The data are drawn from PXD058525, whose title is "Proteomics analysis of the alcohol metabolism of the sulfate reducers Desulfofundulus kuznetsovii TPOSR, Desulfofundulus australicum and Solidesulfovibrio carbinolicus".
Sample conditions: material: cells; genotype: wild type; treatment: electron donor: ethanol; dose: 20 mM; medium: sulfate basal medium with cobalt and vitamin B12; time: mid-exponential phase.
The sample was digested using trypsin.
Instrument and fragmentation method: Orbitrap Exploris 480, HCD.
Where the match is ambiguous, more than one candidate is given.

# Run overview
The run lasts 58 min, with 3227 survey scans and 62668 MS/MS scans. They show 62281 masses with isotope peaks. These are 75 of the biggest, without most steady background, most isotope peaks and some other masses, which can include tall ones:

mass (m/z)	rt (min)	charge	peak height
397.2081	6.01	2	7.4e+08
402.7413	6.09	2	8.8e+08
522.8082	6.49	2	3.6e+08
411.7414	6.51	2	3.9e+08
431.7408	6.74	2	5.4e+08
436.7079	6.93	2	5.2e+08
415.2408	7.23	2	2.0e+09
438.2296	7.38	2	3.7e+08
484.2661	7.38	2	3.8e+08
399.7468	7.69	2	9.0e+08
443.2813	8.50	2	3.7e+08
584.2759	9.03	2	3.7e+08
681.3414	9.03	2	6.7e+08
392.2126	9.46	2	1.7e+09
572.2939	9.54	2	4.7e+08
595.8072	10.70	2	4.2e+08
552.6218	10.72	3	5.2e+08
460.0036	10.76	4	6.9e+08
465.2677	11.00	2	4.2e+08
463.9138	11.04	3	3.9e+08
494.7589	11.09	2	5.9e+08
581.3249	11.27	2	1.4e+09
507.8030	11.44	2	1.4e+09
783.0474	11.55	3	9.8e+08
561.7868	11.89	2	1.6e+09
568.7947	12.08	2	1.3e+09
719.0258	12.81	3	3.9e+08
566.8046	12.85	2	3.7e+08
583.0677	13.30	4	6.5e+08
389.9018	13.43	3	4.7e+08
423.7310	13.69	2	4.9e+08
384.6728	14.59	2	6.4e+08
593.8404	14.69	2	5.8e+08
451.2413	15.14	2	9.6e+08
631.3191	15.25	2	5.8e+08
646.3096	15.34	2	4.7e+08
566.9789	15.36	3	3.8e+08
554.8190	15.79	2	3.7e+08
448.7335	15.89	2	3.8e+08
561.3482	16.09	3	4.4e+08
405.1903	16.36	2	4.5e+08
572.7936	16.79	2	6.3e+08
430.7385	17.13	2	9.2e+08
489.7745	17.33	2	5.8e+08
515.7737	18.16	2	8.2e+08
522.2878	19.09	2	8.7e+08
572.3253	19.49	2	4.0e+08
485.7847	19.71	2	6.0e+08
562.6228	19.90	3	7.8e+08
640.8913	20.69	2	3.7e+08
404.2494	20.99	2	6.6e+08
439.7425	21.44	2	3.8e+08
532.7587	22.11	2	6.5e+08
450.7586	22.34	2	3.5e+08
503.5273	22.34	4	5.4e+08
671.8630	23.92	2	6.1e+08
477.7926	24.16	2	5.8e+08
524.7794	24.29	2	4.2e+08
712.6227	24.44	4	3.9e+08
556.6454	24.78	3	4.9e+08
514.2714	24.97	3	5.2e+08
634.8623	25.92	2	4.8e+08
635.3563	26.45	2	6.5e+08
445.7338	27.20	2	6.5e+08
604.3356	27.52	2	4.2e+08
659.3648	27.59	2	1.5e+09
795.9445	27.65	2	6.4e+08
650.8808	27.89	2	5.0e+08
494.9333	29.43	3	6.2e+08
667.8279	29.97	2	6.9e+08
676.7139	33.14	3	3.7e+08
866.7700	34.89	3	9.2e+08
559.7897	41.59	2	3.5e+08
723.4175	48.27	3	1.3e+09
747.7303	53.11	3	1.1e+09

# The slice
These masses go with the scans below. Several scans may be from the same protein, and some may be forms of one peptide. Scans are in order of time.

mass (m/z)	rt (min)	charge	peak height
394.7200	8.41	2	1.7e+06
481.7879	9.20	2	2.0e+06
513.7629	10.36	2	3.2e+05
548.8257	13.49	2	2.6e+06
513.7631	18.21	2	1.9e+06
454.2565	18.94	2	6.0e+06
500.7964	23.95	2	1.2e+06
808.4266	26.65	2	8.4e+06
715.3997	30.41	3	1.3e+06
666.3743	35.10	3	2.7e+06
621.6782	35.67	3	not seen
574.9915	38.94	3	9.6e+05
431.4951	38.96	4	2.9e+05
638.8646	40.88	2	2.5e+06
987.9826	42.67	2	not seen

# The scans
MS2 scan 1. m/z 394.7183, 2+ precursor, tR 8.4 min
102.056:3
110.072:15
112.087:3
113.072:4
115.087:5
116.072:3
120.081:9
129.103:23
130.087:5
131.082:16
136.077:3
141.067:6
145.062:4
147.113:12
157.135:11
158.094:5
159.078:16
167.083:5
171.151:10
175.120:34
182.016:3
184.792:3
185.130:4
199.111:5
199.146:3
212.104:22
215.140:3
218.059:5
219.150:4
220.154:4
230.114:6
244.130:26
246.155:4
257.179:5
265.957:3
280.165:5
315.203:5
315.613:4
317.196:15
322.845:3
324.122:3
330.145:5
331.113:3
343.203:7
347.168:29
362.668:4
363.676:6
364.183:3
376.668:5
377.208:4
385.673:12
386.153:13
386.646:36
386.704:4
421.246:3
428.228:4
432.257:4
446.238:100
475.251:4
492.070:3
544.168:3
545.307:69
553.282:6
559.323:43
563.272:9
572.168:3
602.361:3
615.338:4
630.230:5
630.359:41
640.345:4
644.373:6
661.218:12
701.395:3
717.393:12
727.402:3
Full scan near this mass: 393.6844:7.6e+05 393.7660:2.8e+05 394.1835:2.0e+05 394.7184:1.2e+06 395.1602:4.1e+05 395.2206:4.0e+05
Best candidate: ASALEAAR
Chance of being right: 0.98
Ion assignments: 102.056 is immonium E, 112.087 is immonium R-17, 131.082 is a2, 141.067 is b2-18, 157.135 is int(AL-28), 158.094 is y1-17, 159.078 is b2, 175.120 is y1, 185.130 is int(AL), 212.104 is b3-18, 230.114 is b3, 246.155 is y2, 280.165 is y5^2, 315.203 is a4, 317.196 is y3, 343.203 is b4, 428.228 is y4-18, 446.238 is y4, 559.323 is y5, 630.359 is y6, 717.393 is y7

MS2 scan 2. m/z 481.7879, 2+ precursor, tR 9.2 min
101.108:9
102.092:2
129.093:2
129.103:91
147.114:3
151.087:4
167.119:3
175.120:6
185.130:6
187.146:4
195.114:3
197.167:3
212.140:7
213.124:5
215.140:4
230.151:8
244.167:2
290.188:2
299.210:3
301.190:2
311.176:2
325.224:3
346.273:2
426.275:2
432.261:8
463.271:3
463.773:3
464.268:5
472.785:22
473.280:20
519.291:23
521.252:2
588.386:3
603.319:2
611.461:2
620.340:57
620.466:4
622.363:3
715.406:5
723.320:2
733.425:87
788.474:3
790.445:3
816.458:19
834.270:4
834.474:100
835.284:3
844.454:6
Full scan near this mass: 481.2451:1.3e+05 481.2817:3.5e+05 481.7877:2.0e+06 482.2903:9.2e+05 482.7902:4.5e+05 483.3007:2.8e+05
Best candidate: KTLTSSLGR
Chance of being right: 0.99
Ion assignments: 101.108 is a1, 175.120 is y1, 187.146 is int(TL-28), 212.140 is b2-18, 213.124 is b2-17, 215.140 is int(TL), 230.151 is b2, 325.224 is b3-18, 426.275 is b4-18, 432.261 is y4, 472.785 is precursor-18^2, 473.280 is precursor-17^2, 519.291 is y5, 603.319 is y6-17, 620.340 is y6, 733.425 is y7, 816.458 is y8-18, 834.474 is y8

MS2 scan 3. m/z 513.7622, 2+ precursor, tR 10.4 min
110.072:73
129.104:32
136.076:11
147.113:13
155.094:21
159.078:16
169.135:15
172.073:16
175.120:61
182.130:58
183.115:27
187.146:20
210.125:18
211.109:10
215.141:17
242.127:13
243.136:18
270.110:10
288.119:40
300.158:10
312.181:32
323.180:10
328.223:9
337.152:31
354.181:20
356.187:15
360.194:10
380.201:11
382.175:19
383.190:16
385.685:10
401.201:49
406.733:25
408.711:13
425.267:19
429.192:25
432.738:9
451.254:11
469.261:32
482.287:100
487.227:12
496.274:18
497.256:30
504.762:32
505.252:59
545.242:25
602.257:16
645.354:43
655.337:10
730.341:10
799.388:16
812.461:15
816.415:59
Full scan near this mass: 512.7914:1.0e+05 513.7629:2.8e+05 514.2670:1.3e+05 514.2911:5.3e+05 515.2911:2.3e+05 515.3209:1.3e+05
Best candidate: [-17.0265]-QVGNYGLHR
Chance of being right: 0.99
Ion assignments: 110.072 is immonium H, 136.076 is immonium Y, 172.073 is int(GN), 175.120 is y1, 183.115 is a2, 211.109 is b2, 312.181 is y2, 323.180 is y5^2, 354.181 is a4, 380.201 is y6^2, 382.175 is b4, 408.711 is y7^2, 425.267 is y3, 482.287 is y4, 504.762 is precursor-18^2, 505.252 is precursor-17^2, 545.242 is b5, 602.257 is b6, 645.354 is y5, 799.388 is y7-17, 816.415 is y7

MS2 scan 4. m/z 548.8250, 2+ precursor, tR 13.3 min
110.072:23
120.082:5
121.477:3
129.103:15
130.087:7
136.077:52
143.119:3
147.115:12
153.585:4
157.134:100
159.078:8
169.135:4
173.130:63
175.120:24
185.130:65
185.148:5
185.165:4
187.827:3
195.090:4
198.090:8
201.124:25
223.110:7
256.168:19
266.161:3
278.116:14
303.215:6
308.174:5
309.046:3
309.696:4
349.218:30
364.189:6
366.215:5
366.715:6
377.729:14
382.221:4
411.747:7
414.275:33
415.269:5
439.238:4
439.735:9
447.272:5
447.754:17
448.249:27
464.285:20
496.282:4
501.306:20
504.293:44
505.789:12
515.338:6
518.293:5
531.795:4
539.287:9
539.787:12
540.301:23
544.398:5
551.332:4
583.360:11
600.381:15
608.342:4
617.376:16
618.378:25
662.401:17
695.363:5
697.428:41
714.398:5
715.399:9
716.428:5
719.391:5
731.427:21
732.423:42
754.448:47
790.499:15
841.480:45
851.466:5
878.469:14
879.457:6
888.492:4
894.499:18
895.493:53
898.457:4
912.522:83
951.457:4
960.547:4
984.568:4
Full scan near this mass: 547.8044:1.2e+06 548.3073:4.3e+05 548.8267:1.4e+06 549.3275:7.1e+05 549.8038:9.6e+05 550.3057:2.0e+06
Best candidate: AIASGPVSPAVK
Chance of being right: 0.99
Ion assignments: 129.103 is y1-18, 130.087 is y1-17, 147.115 is y1, 157.134 is a2, 159.078 is int(AS), 185.130 is b2, 256.168 is b3, 349.218 is y7^2, 377.729 is y8^2, 414.275 is y4, 447.754 is y10-18^2, 448.249 is y10-17^2, 501.306 is y5, 600.381 is y6, 697.428 is y7, 754.448 is y8, 841.480 is y9, 851.466 is b10, 894.499 is y10-18, 895.493 is y10-17, 912.522 is y10

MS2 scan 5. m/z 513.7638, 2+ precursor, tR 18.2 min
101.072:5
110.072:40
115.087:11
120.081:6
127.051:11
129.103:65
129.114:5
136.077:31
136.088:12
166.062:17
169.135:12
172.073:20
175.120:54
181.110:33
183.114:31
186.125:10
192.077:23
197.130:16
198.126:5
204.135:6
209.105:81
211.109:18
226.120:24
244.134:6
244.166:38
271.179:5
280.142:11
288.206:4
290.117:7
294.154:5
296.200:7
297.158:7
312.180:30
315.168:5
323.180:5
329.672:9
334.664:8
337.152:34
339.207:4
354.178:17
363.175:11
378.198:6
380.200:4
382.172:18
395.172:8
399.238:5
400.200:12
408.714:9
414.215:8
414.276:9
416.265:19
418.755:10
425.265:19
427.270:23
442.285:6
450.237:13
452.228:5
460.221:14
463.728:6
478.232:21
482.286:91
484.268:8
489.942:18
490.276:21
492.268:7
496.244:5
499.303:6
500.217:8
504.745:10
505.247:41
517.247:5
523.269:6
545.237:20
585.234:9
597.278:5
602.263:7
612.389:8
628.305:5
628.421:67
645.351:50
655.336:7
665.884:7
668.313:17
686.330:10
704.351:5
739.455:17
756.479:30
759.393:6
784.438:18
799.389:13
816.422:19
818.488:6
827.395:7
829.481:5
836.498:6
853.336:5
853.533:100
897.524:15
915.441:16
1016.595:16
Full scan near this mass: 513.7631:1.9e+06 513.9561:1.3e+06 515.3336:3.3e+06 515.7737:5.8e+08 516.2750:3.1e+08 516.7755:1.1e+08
The same precursor as scan 3, but 8 min later. The peaks in common include scan 3's y2, y3, y4, y5, y5^2, y6^2, y7 and y7^2.
Best candidate: [-17.0265]-QVGNYGLHR
Chance of being right: 0.99
Ion assignments: 101.072 is immonium Q, 110.072 is immonium H, 129.114 is immonium R, 136.077 is immonium Y, 175.120 is y1, 183.114 is a2, 211.109 is b2, 312.180 is y2, 323.180 is y5^2, 354.178 is a4, 380.200 is y6^2, 382.172 is b4, 400.200 is y7-17^2, 408.714 is y7^2, 425.265 is y3, 482.286 is y4, 505.247 is precursor-17^2, 517.247 is a5, 545.237 is b5, 585.234 is b6-17, 602.263 is b6, 645.351 is y5, 759.393 is y6, 799.389 is y7-17, 816.422 is y7
Looks chimeric with: AHADKYPQLVQLR/3 at m/z 513.62, with 209.105 is b2, 280.142 is b3, 288.206 is y2, 395.172 is b4, 416.265 is y3, 523.269 is b5, 628.421 is y5, 686.330 is b6, 756.479 is y6, 853.533 is y7, 1016.595 is y8

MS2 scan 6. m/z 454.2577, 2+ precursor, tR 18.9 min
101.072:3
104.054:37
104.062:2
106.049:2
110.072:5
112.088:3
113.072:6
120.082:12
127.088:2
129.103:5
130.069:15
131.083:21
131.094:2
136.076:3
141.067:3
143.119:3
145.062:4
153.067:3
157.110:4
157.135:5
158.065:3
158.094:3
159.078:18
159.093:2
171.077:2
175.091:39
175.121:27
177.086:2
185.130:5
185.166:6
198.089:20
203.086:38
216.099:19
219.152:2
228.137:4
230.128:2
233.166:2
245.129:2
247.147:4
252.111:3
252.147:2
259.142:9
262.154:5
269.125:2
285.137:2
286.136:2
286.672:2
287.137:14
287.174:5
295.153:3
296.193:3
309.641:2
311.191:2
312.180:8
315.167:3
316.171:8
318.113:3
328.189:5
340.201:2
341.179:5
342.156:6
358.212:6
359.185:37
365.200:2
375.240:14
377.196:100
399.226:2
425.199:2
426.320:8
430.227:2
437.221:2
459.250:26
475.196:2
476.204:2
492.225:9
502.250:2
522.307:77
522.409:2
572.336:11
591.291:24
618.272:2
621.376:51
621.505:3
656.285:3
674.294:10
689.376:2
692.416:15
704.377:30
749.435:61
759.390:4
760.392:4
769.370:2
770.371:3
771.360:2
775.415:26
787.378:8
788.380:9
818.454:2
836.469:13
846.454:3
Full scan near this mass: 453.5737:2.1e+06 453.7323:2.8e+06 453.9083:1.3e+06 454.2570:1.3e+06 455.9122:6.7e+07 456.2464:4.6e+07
Best candidate: ASGAVFLSR
Chance of being right: 0.99
Ion assignments: 112.088 is immonium R-17, 120.082 is immonium F, 131.083 is a2, 141.067 is b2-18, 157.110 is y1-18, 158.094 is y1-17, 159.078 is b2, 175.121 is y1, 198.089 is b3-18, 216.099 is b3, 228.137 is int(GAV), 245.129 is y2-17, 259.142 is a4, 262.154 is y2, 269.125 is b4-18, 287.137 is b4, 311.191 is y5^2, 315.167 is int(SGAV), 358.212 is y3-17, 375.240 is y3, 522.307 is y4, 621.376 is y5, 692.416 is y6, 749.435 is y7, 818.454 is y8-18, 836.469 is y8

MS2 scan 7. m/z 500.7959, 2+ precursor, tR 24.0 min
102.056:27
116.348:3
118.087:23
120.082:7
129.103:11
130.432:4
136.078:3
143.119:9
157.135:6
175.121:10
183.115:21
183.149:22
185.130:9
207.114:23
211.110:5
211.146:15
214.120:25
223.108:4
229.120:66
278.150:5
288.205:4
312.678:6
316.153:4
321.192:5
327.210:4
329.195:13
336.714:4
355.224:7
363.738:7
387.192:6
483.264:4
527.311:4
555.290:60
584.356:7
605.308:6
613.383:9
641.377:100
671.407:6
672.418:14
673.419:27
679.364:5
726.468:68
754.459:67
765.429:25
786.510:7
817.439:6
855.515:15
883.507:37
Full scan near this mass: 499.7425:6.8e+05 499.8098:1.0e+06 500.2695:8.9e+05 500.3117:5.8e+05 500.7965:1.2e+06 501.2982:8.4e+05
Best candidate: no reliable match

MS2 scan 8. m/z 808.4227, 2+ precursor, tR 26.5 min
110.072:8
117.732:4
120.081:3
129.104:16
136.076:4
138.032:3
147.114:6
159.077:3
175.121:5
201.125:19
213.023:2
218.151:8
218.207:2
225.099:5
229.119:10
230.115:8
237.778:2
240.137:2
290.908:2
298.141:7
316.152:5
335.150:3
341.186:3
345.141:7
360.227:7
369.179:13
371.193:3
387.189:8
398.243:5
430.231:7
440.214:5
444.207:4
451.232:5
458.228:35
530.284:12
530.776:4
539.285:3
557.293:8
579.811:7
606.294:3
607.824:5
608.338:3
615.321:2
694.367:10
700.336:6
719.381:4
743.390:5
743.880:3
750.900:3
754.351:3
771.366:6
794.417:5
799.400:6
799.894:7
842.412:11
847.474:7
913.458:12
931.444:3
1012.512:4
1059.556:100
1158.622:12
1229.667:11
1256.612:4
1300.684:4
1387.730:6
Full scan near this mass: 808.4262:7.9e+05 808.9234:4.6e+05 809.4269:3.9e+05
Best candidate: DISAAVPDKLMDAAAK
Chance of being right: 0.90
Ion assignments: 129.104 is y1-18, 147.114 is y1, 159.077 is int(SA), 201.125 is a2, 218.151 is y2, 229.119 is b2, 230.115 is int(SAA), 298.141 is b3-18, 316.152 is b3, 341.186 is int(PDK), 360.227 is y4, 369.179 is b4-18, 387.189 is b4, 430.231 is a5, 440.214 is b5-18, 458.228 is b5, 530.284 is y10^2, 539.285 is b6-18, 557.293 is b6, 579.811 is y11^2, 606.294 is y6, 694.367 is y14^2, 700.336 is int(PDKLMD), 719.381 is y7, 750.900 is y15^2, 847.474 is y8, 1059.556 is y10, 1158.622 is y11, 1229.667 is y12, 1256.612 is b12, 1300.684 is y13, 1387.730 is y14

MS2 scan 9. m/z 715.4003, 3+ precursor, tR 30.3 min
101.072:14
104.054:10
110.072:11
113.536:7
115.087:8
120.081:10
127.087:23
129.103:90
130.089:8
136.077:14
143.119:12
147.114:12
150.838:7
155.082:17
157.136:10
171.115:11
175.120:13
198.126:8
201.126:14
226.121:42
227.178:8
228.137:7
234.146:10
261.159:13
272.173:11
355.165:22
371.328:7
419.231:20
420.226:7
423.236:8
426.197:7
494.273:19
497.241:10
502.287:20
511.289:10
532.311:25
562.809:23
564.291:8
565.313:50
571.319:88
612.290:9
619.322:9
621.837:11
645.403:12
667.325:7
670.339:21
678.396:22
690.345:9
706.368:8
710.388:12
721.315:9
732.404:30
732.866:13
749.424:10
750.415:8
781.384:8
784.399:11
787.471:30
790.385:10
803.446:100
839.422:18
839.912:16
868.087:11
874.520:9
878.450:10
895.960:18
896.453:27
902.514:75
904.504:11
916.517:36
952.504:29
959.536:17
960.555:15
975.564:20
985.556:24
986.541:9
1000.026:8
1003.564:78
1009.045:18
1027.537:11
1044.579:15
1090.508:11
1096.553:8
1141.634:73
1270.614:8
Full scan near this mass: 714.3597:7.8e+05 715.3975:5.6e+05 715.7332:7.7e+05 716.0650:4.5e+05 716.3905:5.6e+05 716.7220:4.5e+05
Best candidate: LRYDALAVTPQEAAILSANK
Chance of being right: 0.99
Ion assignments: 101.072 is immonium Q, 127.087 is b2-17^2, 129.103 is y1-18, 130.089 is y1-17, 136.077 is immonium Y, 143.119 is int(AV-28), 147.114 is y1, 171.115 is int(AV), 198.126 is int(PQ-28), 201.126 is int(VT), 226.121 is int(PQ), 227.178 is int(IL), 261.159 is y2, 355.165 is int(PQE), 419.231 is y4, 497.241 is int(PQEAA), 502.287 is b9^2, 532.311 is y5, 562.809 is y11-17^2, 571.319 is y11^2, 619.322 is b5, 621.837 is y12^2, 645.403 is y6, 706.368 is b13-17^2, 732.404 is b6, 750.415 is b14^2, 787.471 is y8, 803.446 is b7, 874.520 is a8, 902.514 is b8, 916.517 is y9, 975.564 is a9, 985.556 is b9-18, 986.541 is b9-17, 1003.564 is b9, 1027.537 is y10-17, 1044.579 is y10, 1141.634 is y11

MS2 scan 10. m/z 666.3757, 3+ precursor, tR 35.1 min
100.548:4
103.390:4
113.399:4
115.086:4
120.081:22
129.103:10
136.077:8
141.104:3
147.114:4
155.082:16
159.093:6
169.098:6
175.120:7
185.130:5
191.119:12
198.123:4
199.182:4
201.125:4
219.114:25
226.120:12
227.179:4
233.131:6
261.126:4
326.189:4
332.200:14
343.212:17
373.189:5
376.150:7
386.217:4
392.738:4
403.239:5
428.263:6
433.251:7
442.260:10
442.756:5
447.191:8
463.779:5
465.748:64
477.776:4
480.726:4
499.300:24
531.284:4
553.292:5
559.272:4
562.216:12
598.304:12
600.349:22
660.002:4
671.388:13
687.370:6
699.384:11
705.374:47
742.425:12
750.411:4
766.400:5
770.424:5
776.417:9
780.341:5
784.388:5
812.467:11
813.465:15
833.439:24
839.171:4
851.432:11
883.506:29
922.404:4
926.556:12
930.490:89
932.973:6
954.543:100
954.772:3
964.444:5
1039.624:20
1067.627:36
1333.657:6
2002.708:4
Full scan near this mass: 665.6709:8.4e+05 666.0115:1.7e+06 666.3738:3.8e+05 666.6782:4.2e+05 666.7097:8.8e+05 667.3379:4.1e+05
Best candidate: TVNRLDLAALPGAPGFAWK
Chance of being right: 0.99
Ion assignments: 120.081 is immonium F, 129.103 is y1-18, 141.104 is int(AP-28), 147.114 is y1, 155.082 is int(PG), 159.093 is immonium W, 169.098 is int(AP), 185.130 is int(LA), 191.119 is int(FA-28), 201.125 is b2, 219.114 is int(FA), 226.120 is int(PGA), 373.189 is int(APGF), 433.251 is b8-18^2, 442.260 is b8^2, 465.748 is y9^2, 477.776 is b9^2, 559.272 is int(PGFAW), 671.388 is a6, 699.384 is b6, 705.374 is y6, 776.417 is y7, 812.467 is b7, 833.439 is y8, 883.506 is b8, 930.490 is y9, 954.543 is b9, 1067.627 is b10

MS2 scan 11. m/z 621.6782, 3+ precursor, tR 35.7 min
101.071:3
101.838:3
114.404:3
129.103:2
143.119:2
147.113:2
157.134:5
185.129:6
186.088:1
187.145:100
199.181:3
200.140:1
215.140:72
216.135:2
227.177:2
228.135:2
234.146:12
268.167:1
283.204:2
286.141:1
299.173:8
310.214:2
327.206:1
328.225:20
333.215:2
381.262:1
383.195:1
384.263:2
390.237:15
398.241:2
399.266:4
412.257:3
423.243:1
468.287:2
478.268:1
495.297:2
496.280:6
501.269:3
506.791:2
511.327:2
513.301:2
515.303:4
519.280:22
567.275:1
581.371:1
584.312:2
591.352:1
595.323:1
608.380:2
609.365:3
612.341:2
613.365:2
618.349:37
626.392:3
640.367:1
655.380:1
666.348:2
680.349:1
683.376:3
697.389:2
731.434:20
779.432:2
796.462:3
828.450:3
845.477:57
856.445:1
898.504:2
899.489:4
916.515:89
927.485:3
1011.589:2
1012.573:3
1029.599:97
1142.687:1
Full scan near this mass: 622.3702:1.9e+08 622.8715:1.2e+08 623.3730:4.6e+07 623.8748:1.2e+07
Best candidate: DGLLFVSLAITYHGQTK
Chance of being right: 0.55
Ion assignments: 101.071 is immonium Q, 129.103 is y1-18, 147.113 is y1, 286.141 is b3, 845.477 is b8, 898.504 is b9-18, 916.515 is b9, 1011.589 is b10-18, 1029.599 is b10
Looks chimeric with: TLLANLVEGVSK/2 at m/z 622.37, with 215.140 is b2, 234.146 is y2, 328.225 is b3, 333.215 is y3, 390.237 is y4, 513.301 is b5, 519.280 is y5, 618.349 is y6, 626.392 is b6, 731.434 is y7, 1142.687 is y11

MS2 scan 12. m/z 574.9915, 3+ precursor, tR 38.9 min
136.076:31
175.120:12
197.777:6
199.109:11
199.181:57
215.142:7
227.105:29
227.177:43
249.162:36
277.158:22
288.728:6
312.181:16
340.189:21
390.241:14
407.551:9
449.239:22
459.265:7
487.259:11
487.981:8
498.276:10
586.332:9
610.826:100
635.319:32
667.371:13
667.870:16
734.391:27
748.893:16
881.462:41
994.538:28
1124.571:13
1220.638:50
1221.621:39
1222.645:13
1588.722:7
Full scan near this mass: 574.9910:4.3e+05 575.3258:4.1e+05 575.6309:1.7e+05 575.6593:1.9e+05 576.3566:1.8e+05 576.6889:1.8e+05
Best candidate: ILYLPELFVWHHR
Chance of being right: 0.99
Ion assignments: 136.076 is immonium Y, 175.120 is y1, 199.109 is int(PE-28), 199.181 is a2, 227.105 is int(PE), 227.177 is b2, 249.162 is int(LY-28), 277.158 is int(LY), 312.181 is y2, 340.189 is int(LPE), 390.241 is b3, 449.239 is y3, 487.259 is int(PELF), 610.826 is y9^2, 635.319 is y4, 667.371 is y10^2, 667.870 is y10^2+i, 734.391 is y5, 748.893 is y11^2, 881.462 is y6, 994.538 is y7, 1220.638 is y9

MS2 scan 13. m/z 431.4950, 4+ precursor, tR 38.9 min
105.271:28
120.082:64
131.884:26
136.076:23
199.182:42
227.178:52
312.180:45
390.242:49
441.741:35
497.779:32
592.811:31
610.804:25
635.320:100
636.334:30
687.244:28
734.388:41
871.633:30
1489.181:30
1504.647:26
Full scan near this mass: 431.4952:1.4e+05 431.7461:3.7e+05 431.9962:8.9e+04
The same neutral mass as scan 12, in a different charge state and at about the same time. Shared peaks include that scan's b2, b3, y2, y4 and y5.
Best candidate: ILYLPELFVWHHR
Chance of being right: 0.99
Ion assignments: 120.082 is immonium F, 136.076 is immonium Y, 199.182 is a2, 227.178 is b2, 312.180 is y2, 390.242 is b3, 497.779 is y7^2, 635.320 is y4, 734.388 is y5

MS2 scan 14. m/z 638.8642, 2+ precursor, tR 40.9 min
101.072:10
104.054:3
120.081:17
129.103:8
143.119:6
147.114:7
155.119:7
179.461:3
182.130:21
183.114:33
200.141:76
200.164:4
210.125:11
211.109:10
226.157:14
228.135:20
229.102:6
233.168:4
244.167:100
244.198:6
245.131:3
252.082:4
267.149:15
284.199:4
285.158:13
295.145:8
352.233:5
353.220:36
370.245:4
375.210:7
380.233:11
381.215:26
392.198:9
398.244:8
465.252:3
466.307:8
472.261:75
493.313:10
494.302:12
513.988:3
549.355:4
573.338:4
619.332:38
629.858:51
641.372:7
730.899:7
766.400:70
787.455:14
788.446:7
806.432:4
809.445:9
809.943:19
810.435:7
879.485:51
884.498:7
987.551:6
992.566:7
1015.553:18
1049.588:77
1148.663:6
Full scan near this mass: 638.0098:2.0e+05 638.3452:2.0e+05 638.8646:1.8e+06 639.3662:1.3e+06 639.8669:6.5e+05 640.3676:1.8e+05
Best candidate: QVGLIFFPMPK
Chance of being right: 0.99
Ion assignments: 101.072 is a1, 104.054 is immonium M, 120.081 is immonium F, 129.103 is y1-18, 147.114 is y1, 200.141 is a2, 210.125 is b2-18, 211.109 is b2-17, 226.157 is y2-18, 228.135 is b2, 229.102 is int(PM), 244.167 is y2, 245.131 is int(FP), 267.149 is b3-18, 284.199 is int(GLI), 285.158 is b3, 295.145 is int(FF), 370.245 is a4, 375.210 is y3, 380.233 is b4-18, 381.215 is b4-17, 392.198 is int(FFP), 398.244 is b4, 472.261 is y4, 493.313 is b5-18, 494.302 is b5-17, 619.332 is y5, 629.858 is precursor-18^2, 641.372 is b6-17, 766.400 is y6, 787.455 is b7-18, 788.446 is b7-17, 879.485 is y7, 884.498 is b8-18, 992.566 is y8, 1015.553 is b9-18, 1049.588 is y9, 1148.663 is y10

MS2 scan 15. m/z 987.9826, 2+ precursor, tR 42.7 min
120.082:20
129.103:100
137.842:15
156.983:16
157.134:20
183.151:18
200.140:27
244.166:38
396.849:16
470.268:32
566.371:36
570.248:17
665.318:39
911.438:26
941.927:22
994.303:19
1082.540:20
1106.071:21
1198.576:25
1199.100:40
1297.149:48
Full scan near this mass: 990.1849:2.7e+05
Best candidate: none found

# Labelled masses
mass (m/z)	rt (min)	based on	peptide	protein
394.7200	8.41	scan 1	ASALEAAR	Uncharacterized protein (A0A4P6HMH2)
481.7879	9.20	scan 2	KTLTSSLGR	Glycosyl transferase (A0A4P6HKG5)
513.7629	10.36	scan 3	[-17.0265]-QVGNYGLHR	Glycosyl transferase (A0A4P6HKG5)
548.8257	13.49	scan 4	AIASGPVSPAVK	Glycosyl transferase (A0A4P6HKG5)
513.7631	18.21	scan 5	[-17.0265]-QVGNYGLHR	Glycosyl transferase (A0A4P6HKG5)
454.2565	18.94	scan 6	ASGAVFLSR	Glycosyl transferase (A0A4P6HKG5)
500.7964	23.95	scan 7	unknown	-
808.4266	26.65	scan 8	DISAAVPDKLMDAAAK	Uncharacterized protein (A0A4P6HMH2)
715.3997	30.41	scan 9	LRYDALAVTPQEAAILSANK	Uncharacterized protein (A0A4P6HMH2)
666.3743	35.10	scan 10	TVNRLDLAALPGAPGFAWK	Uncharacterized protein (A0A4P6HMH2)
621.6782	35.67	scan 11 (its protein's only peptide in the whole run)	DGLLFVSLAITYHGQTK (uncertain)	Aspartyl protease (A0A6N7IT49), if the peptide is right (rests on one peptide)
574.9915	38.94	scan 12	ILYLPELFVWHHR	Glycosyl transferase (A0A4P6HKG5)
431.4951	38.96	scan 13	ILYLPELFVWHHR	Glycosyl transferase (A0A4P6HKG5)
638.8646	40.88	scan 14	QVGLIFFPMPK	Uncharacterized protein (A0A4P6HMH2)
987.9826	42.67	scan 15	unknown	-

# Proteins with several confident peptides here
- Scans 1, 8, 9, 10 and 14: 5 peptides of Uncharacterized protein (C3Y92_12070, A0A4P6HMH2, Solidesulfovibrio carbinolicus). These scans cover residues 58-65, 103-122, 147-173 and 240-258 of its 285 residues.
- Scans 2, 3, 4, 5, 6, 12 and 13: 5 peptides of Glycosyl transferase (C3Y92_03575, A0A4P6HKG5, Solidesulfovibrio carbinolicus). These scans cover residues 59-70, 129-137, 199-211, 221-229 and 334-342 of its 342 residues.